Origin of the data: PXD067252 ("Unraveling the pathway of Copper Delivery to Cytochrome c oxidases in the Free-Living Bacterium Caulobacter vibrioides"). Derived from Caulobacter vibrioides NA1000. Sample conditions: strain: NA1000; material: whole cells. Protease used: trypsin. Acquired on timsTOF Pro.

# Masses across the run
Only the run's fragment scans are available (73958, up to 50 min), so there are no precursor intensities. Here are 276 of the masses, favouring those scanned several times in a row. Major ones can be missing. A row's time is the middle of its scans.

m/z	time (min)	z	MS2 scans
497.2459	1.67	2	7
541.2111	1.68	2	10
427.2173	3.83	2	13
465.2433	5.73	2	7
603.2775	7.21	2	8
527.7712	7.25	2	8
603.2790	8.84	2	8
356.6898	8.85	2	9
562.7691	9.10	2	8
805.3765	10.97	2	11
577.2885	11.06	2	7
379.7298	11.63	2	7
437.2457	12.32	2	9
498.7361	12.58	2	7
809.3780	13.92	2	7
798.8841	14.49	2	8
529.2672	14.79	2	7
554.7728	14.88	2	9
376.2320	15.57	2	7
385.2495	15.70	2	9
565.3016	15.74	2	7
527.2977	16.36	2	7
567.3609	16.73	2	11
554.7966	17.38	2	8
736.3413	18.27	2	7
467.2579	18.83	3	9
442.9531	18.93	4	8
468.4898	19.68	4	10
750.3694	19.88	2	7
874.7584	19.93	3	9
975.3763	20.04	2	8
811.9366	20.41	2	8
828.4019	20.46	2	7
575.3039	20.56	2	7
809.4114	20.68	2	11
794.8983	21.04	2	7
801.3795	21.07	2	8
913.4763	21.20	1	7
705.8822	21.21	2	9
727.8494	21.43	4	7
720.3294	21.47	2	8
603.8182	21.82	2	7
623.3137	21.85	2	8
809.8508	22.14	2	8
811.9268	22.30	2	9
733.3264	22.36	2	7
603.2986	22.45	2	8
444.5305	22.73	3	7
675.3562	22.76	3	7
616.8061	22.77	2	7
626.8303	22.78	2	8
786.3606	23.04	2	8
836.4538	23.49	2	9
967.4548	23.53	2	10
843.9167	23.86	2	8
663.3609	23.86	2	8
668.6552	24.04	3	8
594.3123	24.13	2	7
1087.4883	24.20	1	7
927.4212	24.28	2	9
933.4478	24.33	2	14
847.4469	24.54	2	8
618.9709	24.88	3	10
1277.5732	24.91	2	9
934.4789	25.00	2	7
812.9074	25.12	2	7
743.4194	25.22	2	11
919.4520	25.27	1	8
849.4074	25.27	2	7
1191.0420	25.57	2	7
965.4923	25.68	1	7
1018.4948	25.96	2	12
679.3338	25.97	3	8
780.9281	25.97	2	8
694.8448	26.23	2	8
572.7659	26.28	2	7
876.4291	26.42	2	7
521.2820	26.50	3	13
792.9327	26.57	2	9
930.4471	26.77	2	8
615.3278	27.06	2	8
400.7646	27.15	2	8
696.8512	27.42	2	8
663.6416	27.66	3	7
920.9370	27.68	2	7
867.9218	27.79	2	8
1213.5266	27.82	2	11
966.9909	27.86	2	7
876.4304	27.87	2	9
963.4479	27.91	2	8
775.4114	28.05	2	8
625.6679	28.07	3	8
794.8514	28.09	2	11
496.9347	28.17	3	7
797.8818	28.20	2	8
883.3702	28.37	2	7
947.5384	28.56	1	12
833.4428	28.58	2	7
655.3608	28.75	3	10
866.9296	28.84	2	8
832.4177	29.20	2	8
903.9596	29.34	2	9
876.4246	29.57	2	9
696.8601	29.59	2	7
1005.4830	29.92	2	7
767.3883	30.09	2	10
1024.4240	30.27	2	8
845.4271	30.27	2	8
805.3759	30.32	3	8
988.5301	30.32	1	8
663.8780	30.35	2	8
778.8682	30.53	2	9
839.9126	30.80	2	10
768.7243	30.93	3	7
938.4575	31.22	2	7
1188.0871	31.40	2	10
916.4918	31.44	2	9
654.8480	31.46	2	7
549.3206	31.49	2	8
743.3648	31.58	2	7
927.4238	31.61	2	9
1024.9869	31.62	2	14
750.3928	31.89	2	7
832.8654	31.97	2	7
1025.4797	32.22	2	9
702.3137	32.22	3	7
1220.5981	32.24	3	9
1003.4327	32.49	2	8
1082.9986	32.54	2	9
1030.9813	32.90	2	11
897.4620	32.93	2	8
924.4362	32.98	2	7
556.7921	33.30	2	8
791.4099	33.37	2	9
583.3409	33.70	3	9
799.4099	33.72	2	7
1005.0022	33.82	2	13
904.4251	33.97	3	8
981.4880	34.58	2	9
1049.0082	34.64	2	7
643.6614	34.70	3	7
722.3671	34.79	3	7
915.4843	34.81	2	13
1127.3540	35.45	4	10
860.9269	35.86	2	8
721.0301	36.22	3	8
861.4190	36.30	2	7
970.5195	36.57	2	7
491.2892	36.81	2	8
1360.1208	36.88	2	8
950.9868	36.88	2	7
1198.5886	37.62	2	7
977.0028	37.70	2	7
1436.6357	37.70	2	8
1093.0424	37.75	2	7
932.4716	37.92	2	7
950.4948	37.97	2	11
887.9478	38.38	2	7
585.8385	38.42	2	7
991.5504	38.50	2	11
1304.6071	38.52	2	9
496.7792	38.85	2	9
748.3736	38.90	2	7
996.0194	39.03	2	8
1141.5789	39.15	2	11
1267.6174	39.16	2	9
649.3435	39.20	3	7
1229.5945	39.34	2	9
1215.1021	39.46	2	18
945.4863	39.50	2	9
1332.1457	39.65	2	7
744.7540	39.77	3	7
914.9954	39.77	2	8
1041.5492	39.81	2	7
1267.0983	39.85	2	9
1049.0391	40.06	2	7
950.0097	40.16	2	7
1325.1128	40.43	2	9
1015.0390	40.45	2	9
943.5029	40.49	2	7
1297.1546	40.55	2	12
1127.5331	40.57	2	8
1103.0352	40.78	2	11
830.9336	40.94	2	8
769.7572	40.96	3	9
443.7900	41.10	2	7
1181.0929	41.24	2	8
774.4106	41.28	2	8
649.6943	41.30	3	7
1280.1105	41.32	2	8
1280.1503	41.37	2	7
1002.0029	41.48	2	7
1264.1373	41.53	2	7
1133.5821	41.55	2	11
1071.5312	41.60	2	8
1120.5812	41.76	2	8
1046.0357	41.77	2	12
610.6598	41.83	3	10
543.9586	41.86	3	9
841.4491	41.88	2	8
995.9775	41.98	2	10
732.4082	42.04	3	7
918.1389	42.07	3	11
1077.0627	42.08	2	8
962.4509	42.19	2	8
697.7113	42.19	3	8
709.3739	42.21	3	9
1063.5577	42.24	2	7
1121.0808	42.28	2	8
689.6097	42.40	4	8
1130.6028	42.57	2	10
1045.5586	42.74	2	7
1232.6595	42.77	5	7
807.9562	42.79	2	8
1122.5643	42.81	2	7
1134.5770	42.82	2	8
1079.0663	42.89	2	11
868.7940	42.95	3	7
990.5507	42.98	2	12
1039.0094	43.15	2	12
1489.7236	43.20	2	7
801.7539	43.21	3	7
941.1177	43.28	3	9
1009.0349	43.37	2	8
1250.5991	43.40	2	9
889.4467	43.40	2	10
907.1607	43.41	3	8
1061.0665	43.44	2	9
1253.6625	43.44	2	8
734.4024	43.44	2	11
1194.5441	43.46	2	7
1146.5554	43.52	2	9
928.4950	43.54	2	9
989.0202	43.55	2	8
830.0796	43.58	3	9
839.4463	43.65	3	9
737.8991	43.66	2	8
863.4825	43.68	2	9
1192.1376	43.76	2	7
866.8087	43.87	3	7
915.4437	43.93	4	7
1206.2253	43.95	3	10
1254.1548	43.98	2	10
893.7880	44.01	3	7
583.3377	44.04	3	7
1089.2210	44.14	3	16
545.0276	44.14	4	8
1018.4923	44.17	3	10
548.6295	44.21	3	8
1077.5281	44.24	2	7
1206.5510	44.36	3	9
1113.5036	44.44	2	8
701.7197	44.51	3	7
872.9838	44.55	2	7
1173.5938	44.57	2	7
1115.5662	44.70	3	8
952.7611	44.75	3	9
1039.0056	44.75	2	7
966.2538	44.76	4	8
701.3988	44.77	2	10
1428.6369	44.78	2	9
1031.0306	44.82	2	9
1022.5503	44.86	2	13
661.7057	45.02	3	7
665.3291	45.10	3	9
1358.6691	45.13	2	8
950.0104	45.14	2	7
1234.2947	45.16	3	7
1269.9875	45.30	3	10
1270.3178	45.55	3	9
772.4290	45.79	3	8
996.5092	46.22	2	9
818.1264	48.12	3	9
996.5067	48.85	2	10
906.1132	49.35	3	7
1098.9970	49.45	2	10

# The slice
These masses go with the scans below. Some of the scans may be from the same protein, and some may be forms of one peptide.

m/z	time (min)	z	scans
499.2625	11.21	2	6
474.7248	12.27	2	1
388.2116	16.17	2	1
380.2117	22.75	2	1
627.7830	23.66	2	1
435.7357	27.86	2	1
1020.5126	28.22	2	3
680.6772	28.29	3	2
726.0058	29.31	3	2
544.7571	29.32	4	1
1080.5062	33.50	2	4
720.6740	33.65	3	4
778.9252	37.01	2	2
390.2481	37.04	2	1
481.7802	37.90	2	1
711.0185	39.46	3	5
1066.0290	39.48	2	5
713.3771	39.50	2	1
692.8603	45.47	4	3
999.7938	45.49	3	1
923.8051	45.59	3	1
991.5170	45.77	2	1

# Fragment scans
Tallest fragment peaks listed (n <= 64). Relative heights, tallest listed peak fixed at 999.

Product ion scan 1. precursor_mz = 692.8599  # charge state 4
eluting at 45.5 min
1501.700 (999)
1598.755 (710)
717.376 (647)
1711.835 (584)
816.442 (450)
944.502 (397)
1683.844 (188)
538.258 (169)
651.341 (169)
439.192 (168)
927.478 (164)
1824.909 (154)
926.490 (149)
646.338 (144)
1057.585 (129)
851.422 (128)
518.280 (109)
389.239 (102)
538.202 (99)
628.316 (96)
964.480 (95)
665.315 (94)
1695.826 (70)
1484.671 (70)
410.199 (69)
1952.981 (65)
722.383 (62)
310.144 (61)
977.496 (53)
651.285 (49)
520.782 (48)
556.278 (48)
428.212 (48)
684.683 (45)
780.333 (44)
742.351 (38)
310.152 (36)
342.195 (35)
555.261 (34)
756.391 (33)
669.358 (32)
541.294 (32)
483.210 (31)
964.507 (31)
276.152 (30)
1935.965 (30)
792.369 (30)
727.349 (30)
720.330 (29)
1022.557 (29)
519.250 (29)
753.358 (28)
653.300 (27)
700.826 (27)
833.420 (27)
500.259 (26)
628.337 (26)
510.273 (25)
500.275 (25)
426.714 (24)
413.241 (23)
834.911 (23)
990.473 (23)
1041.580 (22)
Leading candidate: TAHEVLAELGHNNDPLLQVAQELEK (prob. 0.99)
From: Citrate synthase (CCNA_01983, A0A0H3C985)
Ion assignments: 276.15 = y(2), 310.15 = b(3), 389.24 = y(3), 413.24 = EVLA internal, 428.21 = VAQE internal, 439.19 = b(4), 500.28 = y(4)-H2O, 518.28 = y(4), 520.78 = y(9)-NH3 2+, 538.26 = b(5), 646.34 = y(5), 651.34 = b(6), 684.68 = b(19) 3+, 717.38 = y(6), 722.38 = b(7), 742.35 = b(14)-H2O 2+, 816.44 = y(7), 833.42 = b(8)-H2O, 851.42 = b(8), 926.49 = y(8)-H2O, 927.48 = y(8)-NH3, 944.50 = y(8), 964.51 = b(9), 1057.59 = y(9), 1484.67 = b(14)-NH3, 1501.70 = b(14), 1598.76 = b(15), 1683.84 = a(16), 1711.84 = b(16), 1824.91 = b(17), 1935.97 = b(18)-NH3, 1952.98 = b(18)

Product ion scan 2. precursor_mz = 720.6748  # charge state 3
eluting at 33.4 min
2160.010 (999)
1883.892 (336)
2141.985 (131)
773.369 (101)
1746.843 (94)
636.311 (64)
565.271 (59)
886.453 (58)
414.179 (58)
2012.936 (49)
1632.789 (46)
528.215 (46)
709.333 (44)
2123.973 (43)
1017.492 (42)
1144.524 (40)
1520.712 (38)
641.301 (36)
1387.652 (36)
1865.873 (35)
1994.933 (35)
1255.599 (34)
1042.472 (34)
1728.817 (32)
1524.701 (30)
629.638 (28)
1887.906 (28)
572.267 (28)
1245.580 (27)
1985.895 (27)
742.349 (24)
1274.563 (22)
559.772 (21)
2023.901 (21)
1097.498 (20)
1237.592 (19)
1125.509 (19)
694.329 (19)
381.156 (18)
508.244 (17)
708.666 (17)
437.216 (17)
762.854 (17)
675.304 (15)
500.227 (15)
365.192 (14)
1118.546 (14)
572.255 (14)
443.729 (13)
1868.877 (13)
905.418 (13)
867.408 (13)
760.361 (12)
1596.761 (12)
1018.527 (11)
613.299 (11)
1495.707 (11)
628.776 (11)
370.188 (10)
Leading candidate: FEHNITYHTMLHAQFDR (prob. 0.99)
From: Citrate synthase (CCNA_01983, A0A0H3C985)
Ion assignments: 365.19 = HNI internal, 414.18 = b(3), 437.22 = y(3), 443.73 = y(7) 2+, 500.23 = a(4), 528.22 = b(4), 559.77 = y(9) 2+, 565.27 = y(4), 572.27 = b(9) 2+, 628.78 = b(10)-H2O 2+, 636.31 = y(5), 641.30 = b(5), 694.33 = b(11) 2+, 742.35 = b(6), 760.36 = y(12) 2+, 762.85 = b(12) 2+, 773.37 = y(6), 886.45 = y(7), 905.42 = b(7), 1017.49 = y(8), 1042.47 = b(8), 1118.55 = y(9), 1125.51 = b(9)-H2O, 1237.59 = y(10)-H2O, 1255.60 = y(10), 1274.56 = b(10), 1387.65 = b(11), 1524.70 = b(12), 1632.79 = y(13), 1728.82 = y(14)-H2O, 1746.84 = y(14), 1865.87 = y(15)-H2O, 1883.89 = y(15), 1985.90 = b(16), 1994.93 = y(16)-H2O, 2012.94 = y(16), 2160.01 = precursor

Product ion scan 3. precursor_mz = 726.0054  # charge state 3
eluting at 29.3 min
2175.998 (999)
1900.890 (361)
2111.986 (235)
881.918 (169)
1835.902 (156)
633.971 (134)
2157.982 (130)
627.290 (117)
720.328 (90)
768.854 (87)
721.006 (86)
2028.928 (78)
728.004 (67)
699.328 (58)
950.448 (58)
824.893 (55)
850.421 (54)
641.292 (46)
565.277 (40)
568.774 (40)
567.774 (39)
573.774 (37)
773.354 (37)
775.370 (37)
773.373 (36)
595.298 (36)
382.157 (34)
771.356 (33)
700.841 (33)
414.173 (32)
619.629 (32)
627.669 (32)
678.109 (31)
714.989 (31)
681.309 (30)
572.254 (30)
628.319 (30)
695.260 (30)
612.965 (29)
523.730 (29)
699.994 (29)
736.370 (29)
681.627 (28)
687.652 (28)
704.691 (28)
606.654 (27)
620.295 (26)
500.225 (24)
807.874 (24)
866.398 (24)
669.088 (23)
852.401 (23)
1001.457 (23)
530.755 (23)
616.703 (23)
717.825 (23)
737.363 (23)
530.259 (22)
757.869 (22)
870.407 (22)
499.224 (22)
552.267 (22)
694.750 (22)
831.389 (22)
Relative to scan 2, the neutral mass is about 15.99 Da heavier. Shared peaks include that scan's b(3), b(5), b(9) 2+, y(4) and y(6). Moved by the same mass, divided by the ion's charge: that scan's y(9) 2+ to 567.77, y(16) to 2028.93.
Leading candidate: FEHNITYHTM[+15.9949]LHAQFDR (prob. 0.99)
From: Citrate synthase (CCNA_01983, A0A0H3C985)
Ion assignments: 414.17 = b(3), 565.28 = y(4), 567.77 = y(9) 2+, 572.25 = b(9) 2+, 627.29 = y(10)-H2O 2+, 633.97 = y(15) 3+, 641.29 = b(5), 717.83 = y(11) 2+, 720.33 = precursor-NH3 3+, 773.37 = y(6), 824.89 = y(13) 2+, 870.41 = b(14) 2+, 881.92 = y(14) 2+, 950.45 = y(15) 2+, 1001.46 = b(16) 2+, 2028.93 = y(16), 2176.00 = precursor

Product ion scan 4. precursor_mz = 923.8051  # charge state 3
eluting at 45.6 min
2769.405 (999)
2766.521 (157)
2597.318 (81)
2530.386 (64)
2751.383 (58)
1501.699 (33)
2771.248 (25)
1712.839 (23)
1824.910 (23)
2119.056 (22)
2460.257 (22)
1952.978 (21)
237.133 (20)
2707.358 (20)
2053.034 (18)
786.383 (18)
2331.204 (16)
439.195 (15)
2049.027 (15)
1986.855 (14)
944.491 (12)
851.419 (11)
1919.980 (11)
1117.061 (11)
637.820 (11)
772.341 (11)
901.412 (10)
Leading candidate: TAHEVLAELGHNNDPLLQVAQ[+0.9840]ELEK (prob. 0.35); alternatively TAHEVLAELGHNNDPLLQ[+0.9840]VAQELEK (prob. 0.15); alternatively TAHEVLAELGHNN[+0.9840]DPLLQVAQELEK (prob. 0.10); alternatively TAHEVLAELGHNNDPLLQVAQELEK with an M+1 precursor (prob. 0.05)
From: Citrate synthase (CCNA_01983, A0A0H3C985), if the peptide is right
Ion assignments (first sequence): 439.20 = b(4), 851.42 = b(8), 1501.70 = b(14), 1824.91 = b(17), 1952.98 = b(18), 2119.06 = y(19), 2331.20 = y(21), 2460.26 = y(22), 2597.32 = y(23), 2769.41 = precursor

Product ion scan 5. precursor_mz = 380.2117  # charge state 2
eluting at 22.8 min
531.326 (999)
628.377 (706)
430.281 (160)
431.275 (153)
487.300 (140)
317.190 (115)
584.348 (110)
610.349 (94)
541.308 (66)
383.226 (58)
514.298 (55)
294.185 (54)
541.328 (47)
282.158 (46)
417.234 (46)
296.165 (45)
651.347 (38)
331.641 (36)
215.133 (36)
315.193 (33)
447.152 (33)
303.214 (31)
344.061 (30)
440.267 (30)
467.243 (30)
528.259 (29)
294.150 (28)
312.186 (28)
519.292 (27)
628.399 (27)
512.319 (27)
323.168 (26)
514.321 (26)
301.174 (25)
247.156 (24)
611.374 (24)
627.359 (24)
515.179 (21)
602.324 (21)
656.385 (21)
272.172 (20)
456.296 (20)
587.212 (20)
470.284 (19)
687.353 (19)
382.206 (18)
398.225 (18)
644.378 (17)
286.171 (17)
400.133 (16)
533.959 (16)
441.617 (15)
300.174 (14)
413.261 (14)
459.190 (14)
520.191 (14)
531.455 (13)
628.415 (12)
Leading candidate: MPTIAAR (prob. 0.98)
From: Citrate synthase (CCNA_01983, A0A0H3C985)
Ion assignments: 317.19 = y(3), 383.23 = PTIA internal, 430.28 = y(4), 514.30 = y(5)-NH3, 531.33 = y(5), 628.38 = y(6)

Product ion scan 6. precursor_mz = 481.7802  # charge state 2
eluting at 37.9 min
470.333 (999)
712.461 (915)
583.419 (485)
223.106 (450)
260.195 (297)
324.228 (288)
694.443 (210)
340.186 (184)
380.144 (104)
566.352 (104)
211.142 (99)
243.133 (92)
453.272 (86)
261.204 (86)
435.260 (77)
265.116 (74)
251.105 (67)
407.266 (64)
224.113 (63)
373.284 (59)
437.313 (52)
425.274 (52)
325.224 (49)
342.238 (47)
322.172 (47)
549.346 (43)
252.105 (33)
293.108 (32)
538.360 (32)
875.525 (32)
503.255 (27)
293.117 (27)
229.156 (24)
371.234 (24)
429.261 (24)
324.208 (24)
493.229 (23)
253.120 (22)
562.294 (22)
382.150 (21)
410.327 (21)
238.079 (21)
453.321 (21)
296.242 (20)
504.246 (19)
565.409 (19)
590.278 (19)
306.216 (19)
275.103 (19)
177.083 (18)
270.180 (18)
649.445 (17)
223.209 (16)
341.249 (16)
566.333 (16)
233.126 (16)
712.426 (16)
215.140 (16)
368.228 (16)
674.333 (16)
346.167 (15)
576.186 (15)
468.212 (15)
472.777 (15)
Leading candidate: SYELPILK (prob. 0.99)
From: Citrate synthase (CCNA_01983, A0A0H3C985)
Ion assignments: 211.14 = LP internal, 215.14 = EL-CO internal, 223.11 = a(2), 243.13 = EL internal, 251.11 = b(2), 260.20 = y(2), 324.23 = LPI internal, 340.19 = ELP internal, 373.28 = y(3), 380.14 = b(3), 429.26 = y(7)-H2O 2+, 437.31 = LPIL internal, 453.27 = ELPI internal, 470.33 = y(4), 472.78 = precursor-H2O 2+, 493.23 = b(4), 583.42 = y(5), 590.28 = b(5), 694.44 = y(6)-H2O, 712.46 = y(6), 875.53 = y(7)

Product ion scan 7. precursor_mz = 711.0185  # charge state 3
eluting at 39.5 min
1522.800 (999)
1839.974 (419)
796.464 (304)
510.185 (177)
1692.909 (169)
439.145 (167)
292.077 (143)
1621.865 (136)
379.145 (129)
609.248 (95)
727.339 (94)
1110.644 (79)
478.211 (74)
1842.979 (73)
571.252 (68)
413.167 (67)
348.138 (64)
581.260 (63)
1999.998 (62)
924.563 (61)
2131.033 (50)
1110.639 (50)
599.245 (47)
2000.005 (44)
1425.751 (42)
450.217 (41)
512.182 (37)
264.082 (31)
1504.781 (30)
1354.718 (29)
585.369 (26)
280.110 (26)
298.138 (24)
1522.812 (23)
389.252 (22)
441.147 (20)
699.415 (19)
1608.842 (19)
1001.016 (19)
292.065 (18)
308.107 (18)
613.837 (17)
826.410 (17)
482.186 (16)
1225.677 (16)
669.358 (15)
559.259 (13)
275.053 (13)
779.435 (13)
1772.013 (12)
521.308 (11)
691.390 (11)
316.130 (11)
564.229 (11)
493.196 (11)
Leading candidate: MC[+57.0215]FAVPAEDWKPNPVLTR (prob. 0.99)
From: Citrate synthase (CCNA_01983, A0A0H3C985)
Ion assignments: 264.08 = a(2), 280.11 = C[+57.0215]F-CO internal, 292.08 = b(2), 298.14 = PAE internal, 308.11 = C[+57.0215]F internal, 379.15 = C[+57.0215]FA internal, 389.25 = y(3), 413.17 = PAED internal, 439.15 = b(3), 478.21 = C[+57.0215]FAV internal, 482.19 = a(4), 510.19 = b(4), 521.31 = PNPVL internal, 581.26 = a(5), 585.37 = y(5), 599.25 = PAEDW internal, 609.25 = b(5), 699.42 = y(6), 727.34 = PAEDWK internal, 779.44 = y(7)-NH3, 796.46 = y(7), 924.56 = y(8), 1110.64 = y(9), 1225.68 = y(10), 1354.72 = y(11), 1425.75 = y(12), 1504.78 = y(13)-H2O, 1522.80 = y(13), 1621.87 = y(14), 1692.91 = y(15), 1839.97 = y(16), 2000.01 = y(17), 2131.03 = precursor

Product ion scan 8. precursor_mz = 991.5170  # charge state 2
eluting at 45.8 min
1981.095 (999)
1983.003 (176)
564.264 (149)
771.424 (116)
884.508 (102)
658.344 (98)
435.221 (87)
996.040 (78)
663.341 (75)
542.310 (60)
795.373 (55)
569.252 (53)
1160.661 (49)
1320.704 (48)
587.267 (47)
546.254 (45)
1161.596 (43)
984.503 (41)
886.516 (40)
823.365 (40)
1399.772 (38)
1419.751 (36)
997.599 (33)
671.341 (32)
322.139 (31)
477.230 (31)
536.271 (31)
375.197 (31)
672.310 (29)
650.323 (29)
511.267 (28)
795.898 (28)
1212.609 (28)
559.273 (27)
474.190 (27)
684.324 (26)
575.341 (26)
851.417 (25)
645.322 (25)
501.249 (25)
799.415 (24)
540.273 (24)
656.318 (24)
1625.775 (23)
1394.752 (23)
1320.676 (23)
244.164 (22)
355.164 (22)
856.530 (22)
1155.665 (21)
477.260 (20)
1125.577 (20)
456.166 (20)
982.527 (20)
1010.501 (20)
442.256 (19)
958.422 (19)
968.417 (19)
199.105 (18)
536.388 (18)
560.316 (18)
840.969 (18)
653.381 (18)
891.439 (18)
Leading candidate: SSFLEVC[+57.0215]YLLLNGELPK (prob. 0.99)
From: Citrate synthase (CCNA_01983, A0A0H3C985)
Ion assignments: 244.16 = y(2), 322.14 = b(3), 435.22 = b(4), 536.27 = a(5), 546.25 = b(5)-H2O, 564.26 = b(5), 645.32 = b(6)-H2O, 663.34 = b(6), 795.37 = a(7), 823.37 = b(7), 968.42 = b(8)-H2O, 982.53 = precursor-H2O 2+, 1212.61 = b(10), 1625.78 = b(14)

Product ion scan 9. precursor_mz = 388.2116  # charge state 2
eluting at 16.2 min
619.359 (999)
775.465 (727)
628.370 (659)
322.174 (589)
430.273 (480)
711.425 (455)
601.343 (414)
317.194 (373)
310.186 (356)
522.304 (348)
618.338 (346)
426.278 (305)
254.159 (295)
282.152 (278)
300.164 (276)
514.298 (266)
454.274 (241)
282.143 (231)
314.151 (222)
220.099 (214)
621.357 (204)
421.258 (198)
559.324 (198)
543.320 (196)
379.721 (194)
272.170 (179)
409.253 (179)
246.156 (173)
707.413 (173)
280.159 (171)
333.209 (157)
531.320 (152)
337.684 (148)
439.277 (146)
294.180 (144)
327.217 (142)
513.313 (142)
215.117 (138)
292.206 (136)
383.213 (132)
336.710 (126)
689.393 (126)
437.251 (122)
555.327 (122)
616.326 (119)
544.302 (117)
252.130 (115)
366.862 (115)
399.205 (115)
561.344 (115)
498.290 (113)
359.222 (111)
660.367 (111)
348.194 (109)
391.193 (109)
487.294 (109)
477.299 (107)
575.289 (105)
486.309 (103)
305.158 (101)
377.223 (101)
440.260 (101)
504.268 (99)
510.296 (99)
Compared with scan 5, the neutral mass is about 16.00 Da heavier. Shared peaks include that scan's y(3), y(4), y(5) and y(6).
Leading candidate: M[+15.9949]PTIAAR (prob. 0.99)
From: Citrate synthase (CCNA_01983, A0A0H3C985)
Ion assignments: 246.16 = y(2), 282.14 = b(3)-CH4SO, 300.16 = y(3)-NH3, 317.19 = y(3), 430.27 = y(4), 513.31 = y(5)-H2O, 514.30 = y(5)-NH3, 531.32 = y(5), 628.37 = y(6)

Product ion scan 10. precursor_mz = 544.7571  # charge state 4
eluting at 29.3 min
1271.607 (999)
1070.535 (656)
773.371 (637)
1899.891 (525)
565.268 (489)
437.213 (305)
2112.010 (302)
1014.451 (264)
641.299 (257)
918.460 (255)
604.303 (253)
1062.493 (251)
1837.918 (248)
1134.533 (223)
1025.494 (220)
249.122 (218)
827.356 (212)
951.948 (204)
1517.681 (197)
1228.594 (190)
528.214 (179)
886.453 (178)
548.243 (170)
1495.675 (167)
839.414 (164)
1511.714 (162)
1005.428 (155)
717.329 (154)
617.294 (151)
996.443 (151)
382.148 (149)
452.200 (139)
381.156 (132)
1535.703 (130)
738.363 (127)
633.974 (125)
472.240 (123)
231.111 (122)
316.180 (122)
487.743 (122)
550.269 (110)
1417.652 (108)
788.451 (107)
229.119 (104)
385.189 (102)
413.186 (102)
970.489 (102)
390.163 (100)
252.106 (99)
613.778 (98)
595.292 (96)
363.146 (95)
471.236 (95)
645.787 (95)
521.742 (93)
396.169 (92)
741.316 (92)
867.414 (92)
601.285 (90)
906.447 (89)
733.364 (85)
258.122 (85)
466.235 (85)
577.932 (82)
The same neutral mass as scan 3, at another charge and at about the same time. The peaks in common include scan 3's b(5), y(4), y(6) and y(15) 3+.
Leading candidate: FEHNITYHTM[+15.9949]LHAQFDR (prob. 0.99)
From: Citrate synthase (CCNA_01983, A0A0H3C985)
Ion assignments: 249.12 = a(2), 396.17 = b(3)-H2O, 437.21 = y(3), 521.74 = b(8) 2+, 528.21 = b(4), 548.24 = y(4)-NH3, 550.27 = y(13) 3+, 565.27 = y(4), 633.97 = y(15) 3+, 641.30 = b(5), 645.79 = b(10) 2+, 773.37 = y(6), 886.45 = y(7), 1070.54 = y(9)-CH4SO, 1134.53 = y(9), 1271.61 = y(10), 1417.65 = y(11)-NH3, 1517.68 = y(12)-H2O, 1535.70 = y(12), 1899.89 = y(15)

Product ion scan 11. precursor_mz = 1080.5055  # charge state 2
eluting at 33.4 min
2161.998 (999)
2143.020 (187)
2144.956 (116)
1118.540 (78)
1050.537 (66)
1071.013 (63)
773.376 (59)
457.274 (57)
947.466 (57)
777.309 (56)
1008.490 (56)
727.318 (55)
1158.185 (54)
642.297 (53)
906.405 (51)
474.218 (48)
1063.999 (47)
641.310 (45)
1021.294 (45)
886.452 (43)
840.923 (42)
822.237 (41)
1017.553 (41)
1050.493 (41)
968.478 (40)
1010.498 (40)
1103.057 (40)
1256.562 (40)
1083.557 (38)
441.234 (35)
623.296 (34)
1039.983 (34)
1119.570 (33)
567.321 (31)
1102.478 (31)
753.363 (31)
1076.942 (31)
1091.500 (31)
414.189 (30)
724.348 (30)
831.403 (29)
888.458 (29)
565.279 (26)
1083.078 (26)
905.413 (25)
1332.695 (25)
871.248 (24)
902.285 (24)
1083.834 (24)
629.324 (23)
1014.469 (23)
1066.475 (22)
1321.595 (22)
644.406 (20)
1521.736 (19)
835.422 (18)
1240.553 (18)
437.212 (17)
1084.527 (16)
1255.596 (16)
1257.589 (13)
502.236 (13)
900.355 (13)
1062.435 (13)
Same neutral mass as scan 2, at another charge and at about the same time. Shared peaks include scan 2's b(5), b(7), y(3), y(4), y(6), y(7), y(9) and y(10).
Leading candidate: FEHNITYHTMLHAQFDR (prob. 0.90)
From: Citrate synthase (CCNA_01983, A0A0H3C985)
Ion assignments: 437.21 = y(3), 565.28 = y(4), 623.30 = b(5)-H2O, 641.31 = b(5), 724.35 = b(6)-H2O, 773.38 = y(6), 886.45 = y(7), 905.41 = b(7), 1118.54 = y(9), 1255.60 = y(10), 1256.56 = b(10)-H2O

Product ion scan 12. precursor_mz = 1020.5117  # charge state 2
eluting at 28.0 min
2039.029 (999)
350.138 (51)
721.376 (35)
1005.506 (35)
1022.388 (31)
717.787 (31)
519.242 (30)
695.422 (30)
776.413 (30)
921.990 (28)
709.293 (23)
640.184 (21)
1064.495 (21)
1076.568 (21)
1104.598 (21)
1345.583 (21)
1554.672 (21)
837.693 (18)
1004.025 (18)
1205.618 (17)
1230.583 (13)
Leading candidate: IFILHADHEQ[+0.9840]NASTSTVR (prob. 0.65); alternatively IFILHADHEQN[+0.9840]ASTSTVR (prob. 0.20)
From: Citrate synthase (CCNA_01983, A0A0H3C985)
Ion assignments (first sequence): 695.42 = b(6), 721.38 = y(7), 1076.57 = b(9), 1205.62 = b(10), 1230.58 = y(11), 1345.58 = y(12)

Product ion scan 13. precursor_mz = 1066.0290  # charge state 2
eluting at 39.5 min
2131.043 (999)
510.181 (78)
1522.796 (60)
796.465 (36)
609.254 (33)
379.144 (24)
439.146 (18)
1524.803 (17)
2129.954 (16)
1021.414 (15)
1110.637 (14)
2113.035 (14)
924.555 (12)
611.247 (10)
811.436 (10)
Same neutral mass as scan 7, in a different charge state and at about the same time. Shared peaks include scan 7's b(3), b(4), b(5), y(7), y(8), y(9) and y(13).
Leading candidate: MC[+57.0215]FAVPAEDWKPNPVLTR (prob. 0.90)
From: Citrate synthase (CCNA_01983, A0A0H3C985)
Ion assignments: 379.14 = C[+57.0215]FA internal, 439.15 = b(3), 510.18 = b(4), 609.25 = b(5), 796.47 = y(7), 811.44 = y(14) 2+, 924.56 = y(8), 1021.41 = b(9), 1110.64 = y(9), 1522.80 = y(13), 2131.04 = precursor

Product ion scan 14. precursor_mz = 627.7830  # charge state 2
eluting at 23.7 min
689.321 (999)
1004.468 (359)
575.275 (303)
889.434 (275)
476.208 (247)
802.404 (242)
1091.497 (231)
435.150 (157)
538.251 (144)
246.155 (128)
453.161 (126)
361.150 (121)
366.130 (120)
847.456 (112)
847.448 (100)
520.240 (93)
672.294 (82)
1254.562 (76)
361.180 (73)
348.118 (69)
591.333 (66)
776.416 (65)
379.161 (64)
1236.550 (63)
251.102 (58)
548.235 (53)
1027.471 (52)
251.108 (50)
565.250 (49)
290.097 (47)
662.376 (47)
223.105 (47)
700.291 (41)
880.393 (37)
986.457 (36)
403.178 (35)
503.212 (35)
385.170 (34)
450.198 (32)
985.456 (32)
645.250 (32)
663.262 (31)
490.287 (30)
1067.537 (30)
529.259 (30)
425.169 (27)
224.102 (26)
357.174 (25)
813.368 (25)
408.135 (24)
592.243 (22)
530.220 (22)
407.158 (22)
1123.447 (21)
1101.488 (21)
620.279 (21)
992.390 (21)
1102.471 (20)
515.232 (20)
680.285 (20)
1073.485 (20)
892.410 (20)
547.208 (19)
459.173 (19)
Leading candidate: YSDSINVDDAR (prob. 0.99)
From: Citrate synthase (CCNA_01983, A0A0H3C985)
Ion assignments: 223.11 = a(2), 246.16 = y(2), 251.10 = b(2), 290.10 = SDS internal, 348.12 = b(3)-H2O, 361.18 = y(3), 366.13 = b(3), 425.17 = a(4), 435.15 = b(4)-H2O, 453.16 = b(4), 476.21 = y(4), 548.24 = b(5)-H2O, 575.28 = y(5), 663.26 = b(6)-NH3, 672.29 = y(6)-NH3, 680.29 = b(6), 689.32 = y(6), 802.40 = y(7), 889.43 = y(8), 986.46 = y(9)-H2O, 992.39 = b(9)-NH3, 1004.47 = y(9), 1073.49 = y(10)-H2O, 1091.50 = y(10), 1254.56 = precursor

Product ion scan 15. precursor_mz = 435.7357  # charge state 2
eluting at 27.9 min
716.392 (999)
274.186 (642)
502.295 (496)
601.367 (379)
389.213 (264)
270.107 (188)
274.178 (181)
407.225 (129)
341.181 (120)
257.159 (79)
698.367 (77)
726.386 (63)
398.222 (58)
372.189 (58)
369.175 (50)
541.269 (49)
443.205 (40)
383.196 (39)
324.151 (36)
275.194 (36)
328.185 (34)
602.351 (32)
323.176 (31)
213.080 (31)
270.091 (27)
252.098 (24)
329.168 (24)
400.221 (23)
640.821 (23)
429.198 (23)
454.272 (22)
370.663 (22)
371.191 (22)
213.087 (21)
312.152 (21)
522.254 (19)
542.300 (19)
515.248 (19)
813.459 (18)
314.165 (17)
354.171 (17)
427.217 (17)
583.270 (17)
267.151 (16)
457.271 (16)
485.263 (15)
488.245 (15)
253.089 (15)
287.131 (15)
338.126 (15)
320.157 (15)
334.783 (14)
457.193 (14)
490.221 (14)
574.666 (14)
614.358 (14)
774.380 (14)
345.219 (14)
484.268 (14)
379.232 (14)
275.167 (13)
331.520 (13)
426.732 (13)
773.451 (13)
Leading candidate: GPDVIDVR (prob. 0.99)
From: Citrate synthase (CCNA_01983, A0A0H3C985)
Ion assignments: 213.09 = PD internal, 252.10 = b(3)-H2O, 257.16 = y(2)-NH3, 270.11 = b(3), 274.19 = y(2), 312.15 = PDV internal, 328.19 = DVI internal, 341.18 = a(4), 369.18 = b(4), 372.19 = y(3)-NH3, 389.21 = y(3), 398.22 = y(7)-H2O 2+, 407.23 = y(7) 2+, 426.73 = precursor-H2O 2+, 502.30 = y(4), 601.37 = y(5), 716.39 = y(6)

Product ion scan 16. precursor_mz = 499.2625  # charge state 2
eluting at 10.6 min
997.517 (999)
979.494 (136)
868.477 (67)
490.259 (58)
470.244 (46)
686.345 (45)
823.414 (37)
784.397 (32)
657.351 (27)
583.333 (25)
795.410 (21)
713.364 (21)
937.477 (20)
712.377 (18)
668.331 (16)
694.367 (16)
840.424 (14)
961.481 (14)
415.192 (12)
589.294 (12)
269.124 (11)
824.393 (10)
Leading candidate: EREISAHR (prob. 0.99)
From: Citrate synthase (CCNA_01983, A0A0H3C985)
Ion assignments: 269.12 = b(2)-NH3, 415.19 = b(3), 470.24 = y(4), 490.26 = precursor-H2O 2+, 583.33 = y(5), 668.33 = b(6)-H2O, 686.35 = b(6), 694.37 = y(6)-H2O, 712.38 = y(6), 795.41 = a(7), 823.41 = b(7), 868.48 = y(7), 997.52 = precursor

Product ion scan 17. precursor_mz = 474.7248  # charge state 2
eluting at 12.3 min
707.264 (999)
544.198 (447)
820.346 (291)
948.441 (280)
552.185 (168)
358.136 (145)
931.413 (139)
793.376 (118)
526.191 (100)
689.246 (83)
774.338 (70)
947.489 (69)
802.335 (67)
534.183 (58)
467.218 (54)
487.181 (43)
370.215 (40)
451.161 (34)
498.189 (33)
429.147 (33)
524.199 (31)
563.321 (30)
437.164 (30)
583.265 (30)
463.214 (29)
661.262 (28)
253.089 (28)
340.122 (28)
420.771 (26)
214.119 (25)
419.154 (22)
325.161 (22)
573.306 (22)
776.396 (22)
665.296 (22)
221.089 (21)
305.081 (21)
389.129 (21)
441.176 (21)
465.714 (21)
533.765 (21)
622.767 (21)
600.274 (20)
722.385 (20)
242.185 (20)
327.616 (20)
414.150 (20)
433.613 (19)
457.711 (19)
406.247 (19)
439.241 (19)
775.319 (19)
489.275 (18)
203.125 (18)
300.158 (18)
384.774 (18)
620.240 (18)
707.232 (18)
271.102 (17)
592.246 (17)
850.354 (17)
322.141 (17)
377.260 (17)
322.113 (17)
Leading candidate: KIYGESDH (prob. 0.99)
From: Citrate synthase (CCNA_01983, A0A0H3C985)
Ion assignments: 242.19 = b(2), 253.09 = y(2)-H2O, 271.10 = y(2), 340.12 = y(3)-H2O, 358.14 = y(3), 377.26 = a(3), 389.13 = GESD internal, 437.16 = YGES internal, 465.71 = precursor-H2O 2+, 487.18 = y(4), 526.19 = y(5)-H2O, 544.20 = y(5), 573.31 = b(5)-H2O, 689.25 = y(6)-H2O, 707.26 = y(6), 793.38 = b(7), 802.34 = y(7)-H2O, 820.35 = y(7), 948.44 = precursor

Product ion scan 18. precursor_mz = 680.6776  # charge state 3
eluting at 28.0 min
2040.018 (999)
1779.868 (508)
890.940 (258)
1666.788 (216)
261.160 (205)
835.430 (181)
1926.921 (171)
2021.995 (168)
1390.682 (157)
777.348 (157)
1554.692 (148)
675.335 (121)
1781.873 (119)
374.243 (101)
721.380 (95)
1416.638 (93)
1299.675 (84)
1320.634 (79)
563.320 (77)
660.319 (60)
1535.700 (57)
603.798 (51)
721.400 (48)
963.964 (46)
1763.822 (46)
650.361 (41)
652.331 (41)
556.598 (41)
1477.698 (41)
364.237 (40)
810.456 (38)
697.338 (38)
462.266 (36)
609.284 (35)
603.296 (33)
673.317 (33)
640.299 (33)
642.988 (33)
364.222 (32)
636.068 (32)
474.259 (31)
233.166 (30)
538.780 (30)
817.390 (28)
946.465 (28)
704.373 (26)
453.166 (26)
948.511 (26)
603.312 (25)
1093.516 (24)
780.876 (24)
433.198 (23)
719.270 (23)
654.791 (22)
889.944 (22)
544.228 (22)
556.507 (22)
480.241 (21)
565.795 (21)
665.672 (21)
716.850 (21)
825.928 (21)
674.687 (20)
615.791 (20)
Leading candidate: IFILHADHEQ[+0.9840]NASTSTVR (prob. 0.98)
From: Citrate synthase (CCNA_01983, A0A0H3C985)
Ion assignments: 233.17 = a(2), 261.16 = b(2), 364.24 = ILH internal, 374.24 = b(3), 462.27 = y(4), 474.26 = b(8) 2+, 538.78 = b(9) 2+, 563.32 = y(5), 603.30 = b(10) 2+, 615.79 = y(11) 2+, 660.32 = b(11) 2+, 721.38 = y(7), 777.35 = y(14) 2+, 780.88 = b(14)-H2O 2+, 810.46 = b(7), 835.43 = y(8), 946.47 = y(9)-H2O, 963.96 = y(17) 2+, 1093.52 = y(10), 1390.68 = b(12), 1416.64 = y(13), 1477.70 = b(13), 1535.70 = y(14)-H2O, 1666.79 = y(15), 1779.87 = y(16), 1926.92 = y(17), 2040.02 = precursor

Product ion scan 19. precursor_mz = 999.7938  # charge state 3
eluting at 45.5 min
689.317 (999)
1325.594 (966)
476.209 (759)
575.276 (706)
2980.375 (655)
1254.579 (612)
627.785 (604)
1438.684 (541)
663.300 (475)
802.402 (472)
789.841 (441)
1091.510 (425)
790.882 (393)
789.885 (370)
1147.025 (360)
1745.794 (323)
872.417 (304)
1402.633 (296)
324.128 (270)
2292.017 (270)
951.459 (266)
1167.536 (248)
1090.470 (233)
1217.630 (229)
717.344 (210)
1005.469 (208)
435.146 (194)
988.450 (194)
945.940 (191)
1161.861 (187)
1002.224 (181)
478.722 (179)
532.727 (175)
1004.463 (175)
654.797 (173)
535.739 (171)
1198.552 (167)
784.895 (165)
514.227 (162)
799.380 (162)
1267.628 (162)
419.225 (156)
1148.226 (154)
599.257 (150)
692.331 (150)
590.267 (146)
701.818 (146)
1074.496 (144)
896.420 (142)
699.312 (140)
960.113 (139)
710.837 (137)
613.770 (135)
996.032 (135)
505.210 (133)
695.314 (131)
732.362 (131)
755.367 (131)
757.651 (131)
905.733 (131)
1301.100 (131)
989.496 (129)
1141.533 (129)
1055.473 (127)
Compared with scan 14, the neutral mass is about 1742.81 Da heavier. Recurring here: scan 14's y(4), y(5), y(6), y(7), y(9) and y(10).
Leading candidate: DAHPMAVM[+15.9949]TGAVGALSAFYSDSINVDDAR (prob. 0.65); alternatively DAHPM[+15.9949]AVMTGAVGALSAFYSDSINVDDAR (prob. 0.25)
From: Citrate synthase (CCNA_01983, A0A0H3C985)
Ion assignments (first sequence): 324.13 = b(3), 419.23 = LSAF internal, 476.21 = y(4), 505.21 = b(10)-H2O 2+, 514.23 = b(10) 2+, 575.28 = y(5), 590.27 = b(12)-H2O 2+, 627.79 = b(13) 2+, 663.30 = b(14) 2+, 689.32 = y(6), 710.84 = b(15)-H2O 2+, 789.89 = b(17)-H2O 2+, 802.40 = y(7), 872.42 = b(18) 2+, 988.45 = b(20)-H2O 2+, 1004.46 = y(9), 1005.47 = y(20)-H2O 2+, 1091.51 = y(10), 1254.58 = b(13), 1325.59 = b(14), 1438.68 = b(15)

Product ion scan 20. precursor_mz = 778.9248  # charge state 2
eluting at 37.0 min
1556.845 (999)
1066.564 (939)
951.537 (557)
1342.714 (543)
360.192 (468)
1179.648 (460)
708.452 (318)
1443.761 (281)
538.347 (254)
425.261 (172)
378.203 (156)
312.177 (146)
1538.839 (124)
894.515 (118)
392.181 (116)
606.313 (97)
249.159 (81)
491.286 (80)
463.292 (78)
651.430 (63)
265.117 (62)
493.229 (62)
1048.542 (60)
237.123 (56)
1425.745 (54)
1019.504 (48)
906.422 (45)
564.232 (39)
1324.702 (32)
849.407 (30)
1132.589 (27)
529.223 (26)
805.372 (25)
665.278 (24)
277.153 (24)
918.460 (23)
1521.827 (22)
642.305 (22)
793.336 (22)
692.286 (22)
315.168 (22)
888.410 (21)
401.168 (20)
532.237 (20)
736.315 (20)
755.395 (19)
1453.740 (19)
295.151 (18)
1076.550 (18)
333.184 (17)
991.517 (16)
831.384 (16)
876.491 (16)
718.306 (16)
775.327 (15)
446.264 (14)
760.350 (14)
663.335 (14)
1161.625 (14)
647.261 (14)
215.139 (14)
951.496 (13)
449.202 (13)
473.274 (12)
Leading candidate: ITYIDGDAGILLHR (prob. 0.99)
From: Citrate synthase (CCNA_01983, A0A0H3C985)
Ion assignments: 215.14 = b(2), 237.12 = TY-CO internal, 249.16 = YI-CO internal, 265.12 = TY internal, 277.15 = YI internal, 295.15 = y(2)-NH3, 312.18 = y(2), 360.19 = b(3)-H2O, 378.20 = b(3), 392.18 = YID internal, 401.17 = IDGD internal, 425.26 = y(3), 449.20 = YIDG internal, 463.29 = a(4), 473.27 = b(4)-H2O, 491.29 = b(4), 493.23 = TYID internal, 538.35 = y(4), 606.31 = b(5), 651.43 = y(5), 663.34 = b(6), 708.45 = y(6), 760.35 = b(7)-H2O, 831.38 = b(8)-H2O, 849.41 = b(8), 888.41 = b(9)-H2O, 894.52 = y(8), 906.42 = b(9), 951.54 = y(9), 1019.50 = b(10), 1066.56 = y(10), 1132.59 = b(11), 1179.65 = y(11), 1324.70 = y(12)-H2O, 1342.71 = y(12), 1425.75 = y(13)-H2O, 1443.76 = y(13), 1556.85 = precursor

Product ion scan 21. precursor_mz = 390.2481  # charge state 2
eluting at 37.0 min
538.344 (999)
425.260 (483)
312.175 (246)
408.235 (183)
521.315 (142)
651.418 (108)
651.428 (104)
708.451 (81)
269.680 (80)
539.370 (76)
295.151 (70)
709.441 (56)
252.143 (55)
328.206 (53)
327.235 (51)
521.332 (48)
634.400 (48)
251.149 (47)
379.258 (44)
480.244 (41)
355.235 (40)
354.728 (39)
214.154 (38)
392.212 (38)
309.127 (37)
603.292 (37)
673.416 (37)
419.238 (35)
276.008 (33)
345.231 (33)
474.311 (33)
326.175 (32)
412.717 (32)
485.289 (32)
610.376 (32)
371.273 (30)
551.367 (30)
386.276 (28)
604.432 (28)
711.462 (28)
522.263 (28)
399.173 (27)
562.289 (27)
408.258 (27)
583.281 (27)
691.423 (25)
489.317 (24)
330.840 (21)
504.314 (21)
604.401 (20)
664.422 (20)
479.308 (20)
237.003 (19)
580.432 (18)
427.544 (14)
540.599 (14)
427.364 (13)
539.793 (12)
Compared with scan 20, this peptide measures about 777.35 Da lighter. Shared peaks include that scan's y(2), y(3), y(4), y(5) and y(6). Moved by the same mass: that scan's b(11) to 355.24 (b(4) here).
Leading candidate: AGILLHR (prob. 0.99)
From: Citrate synthase (CCNA_01983, A0A0H3C985)
Ion assignments: 214.15 = a(3), 251.15 = LH internal, 269.68 = y(4) 2+, 295.15 = y(2)-NH3, 312.18 = y(2), 354.73 = y(6) 2+, 355.24 = b(4), 408.24 = y(3)-NH3, 425.26 = y(3), 521.32 = y(4)-NH3, 538.34 = y(4), 634.40 = y(5)-NH3, 651.43 = y(5), 691.42 = y(6)-NH3, 708.45 = y(6)

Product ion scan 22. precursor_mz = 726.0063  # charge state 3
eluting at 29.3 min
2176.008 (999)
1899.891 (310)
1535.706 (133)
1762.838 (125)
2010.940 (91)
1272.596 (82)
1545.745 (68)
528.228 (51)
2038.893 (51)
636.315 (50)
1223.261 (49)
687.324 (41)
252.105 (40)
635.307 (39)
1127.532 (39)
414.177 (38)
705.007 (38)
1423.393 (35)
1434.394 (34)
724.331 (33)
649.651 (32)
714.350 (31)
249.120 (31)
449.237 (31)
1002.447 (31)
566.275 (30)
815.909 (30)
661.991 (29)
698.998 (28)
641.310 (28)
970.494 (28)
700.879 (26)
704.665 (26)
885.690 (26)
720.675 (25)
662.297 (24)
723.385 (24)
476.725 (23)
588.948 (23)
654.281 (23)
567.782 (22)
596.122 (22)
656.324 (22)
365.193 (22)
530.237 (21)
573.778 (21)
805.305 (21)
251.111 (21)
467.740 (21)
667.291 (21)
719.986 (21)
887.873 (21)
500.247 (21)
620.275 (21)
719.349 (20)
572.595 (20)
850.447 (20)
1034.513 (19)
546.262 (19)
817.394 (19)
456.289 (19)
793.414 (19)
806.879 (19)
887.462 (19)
Same neutral mass as scan 10, in a different charge state and at about the same time. The peaks in common include that scan's b(5), y(12) and y(15).
Leading candidate: FEHNITYHTM[+15.9949]LHAQFDR (prob. 0.90)
From: Citrate synthase (CCNA_01983, A0A0H3C985)
Ion assignments: 249.12 = a(2), 365.19 = HNI internal, 414.18 = b(3), 528.23 = b(4), 567.78 = y(9) 2+, 636.32 = y(5), 641.31 = b(5), 724.33 = b(6)-H2O, 815.91 = y(13)-H2O 2+, 1535.71 = y(12), 1762.84 = y(14), 1899.89 = y(15), 2010.94 = y(16)-H2O, 2176.01 = precursor

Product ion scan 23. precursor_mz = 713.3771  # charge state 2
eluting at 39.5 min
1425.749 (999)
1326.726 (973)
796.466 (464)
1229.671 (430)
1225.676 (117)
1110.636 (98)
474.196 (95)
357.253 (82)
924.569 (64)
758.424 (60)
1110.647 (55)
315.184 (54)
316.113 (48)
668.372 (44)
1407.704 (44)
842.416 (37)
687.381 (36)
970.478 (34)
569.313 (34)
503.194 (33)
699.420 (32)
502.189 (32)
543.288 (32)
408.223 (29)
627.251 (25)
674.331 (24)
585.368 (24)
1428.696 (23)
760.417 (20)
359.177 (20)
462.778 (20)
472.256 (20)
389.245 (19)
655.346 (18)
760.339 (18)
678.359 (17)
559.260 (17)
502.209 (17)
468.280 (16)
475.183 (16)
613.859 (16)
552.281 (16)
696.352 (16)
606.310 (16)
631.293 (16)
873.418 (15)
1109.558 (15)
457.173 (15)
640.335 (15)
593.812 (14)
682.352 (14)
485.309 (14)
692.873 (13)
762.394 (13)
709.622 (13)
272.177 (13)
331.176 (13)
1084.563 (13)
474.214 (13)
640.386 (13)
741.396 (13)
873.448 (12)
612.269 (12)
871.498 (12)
Against scan 7, this peptide measures about 705.29 Da lighter. Recurring here: that scan's y(3), y(5), y(6), y(7), y(8), y(9) and y(10).
Leading candidate: AEDWKPNPVLTR (prob. 0.99)
From: Citrate synthase (CCNA_01983, A0A0H3C985)
Ion assignments: 316.11 = b(3), 389.25 = y(3), 462.78 = y(8) 2+, 474.20 = a(4), 502.19 = b(4), 585.37 = y(5), 612.27 = b(5)-H2O, 699.42 = y(6), 796.47 = y(7), 924.57 = y(8), 1110.65 = y(9), 1225.68 = y(10), 1425.75 = precursor

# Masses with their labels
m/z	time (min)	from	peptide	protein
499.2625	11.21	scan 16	EREISAHR	Citrate synthase (A0A0H3C985)
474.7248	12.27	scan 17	KIYGESDH	Citrate synthase (A0A0H3C985)
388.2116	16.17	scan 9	M[+15.9949]PTIAAR	Citrate synthase (A0A0H3C985)
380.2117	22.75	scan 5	MPTIAAR	Citrate synthase (A0A0H3C985)
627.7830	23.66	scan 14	YSDSINVDDAR	Citrate synthase (A0A0H3C985)
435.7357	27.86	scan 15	GPDVIDVR	Citrate synthase (A0A0H3C985)
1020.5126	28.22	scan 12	IFILHADHEQ[+0.9840]NASTSTVR (site uncertain)	Citrate synthase (A0A0H3C985)
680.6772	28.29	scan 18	IFILHADHEQ[+0.9840]NASTSTVR	Citrate synthase (A0A0H3C985)
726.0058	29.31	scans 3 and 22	FEHNITYHTM[+15.9949]LHAQFDR	Citrate synthase (A0A0H3C985)
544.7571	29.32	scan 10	FEHNITYHTM[+15.9949]LHAQFDR	Citrate synthase (A0A0H3C985)
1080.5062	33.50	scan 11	FEHNITYHTMLHAQFDR	Citrate synthase (A0A0H3C985)
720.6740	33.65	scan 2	FEHNITYHTMLHAQFDR	Citrate synthase (A0A0H3C985)
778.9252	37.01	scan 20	ITYIDGDAGILLHR	Citrate synthase (A0A0H3C985)
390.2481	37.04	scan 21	AGILLHR	Citrate synthase (A0A0H3C985)
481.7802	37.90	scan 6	SYELPILK	Citrate synthase (A0A0H3C985)
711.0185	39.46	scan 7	MC[+57.0215]FAVPAEDWKPNPVLTR	Citrate synthase (A0A0H3C985)
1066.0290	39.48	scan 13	MC[+57.0215]FAVPAEDWKPNPVLTR	Citrate synthase (A0A0H3C985)
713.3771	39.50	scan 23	AEDWKPNPVLTR	Citrate synthase (A0A0H3C985)
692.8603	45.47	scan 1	TAHEVLAELGHNNDPLLQVAQELEK	Citrate synthase (A0A0H3C985)
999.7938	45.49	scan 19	DAHPMAVM[+15.9949]TGAVGALSAFYSDSINVDDAR (site uncertain)	Citrate synthase (A0A0H3C985)
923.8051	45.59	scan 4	TAHEVLAELGHNNDPLLQVAQ[+0.9840]ELEK (only a guess)	Citrate synthase (A0A0H3C985), if the peptide is right
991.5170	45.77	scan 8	SSFLEVC[+57.0215]YLLLNGELPK	Citrate synthase (A0A0H3C985)

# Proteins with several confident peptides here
- Scans 1, 2, 3, 5, 6, 7, 8, 9, 10, 11, 12, 13, 14, 15, 16, 17, 18, 19, 20, 21, 22 and 23: 15 peptides of Citrate synthase (CCNA_01983, A0A0H3C985). These scans cover residues 13-20, 24-39, 56-69, 80-96, 103-119, 127-163, 168-174, 200-217, 222-239 and 319-343 of its 426 residues. Scan 4 may belong here too.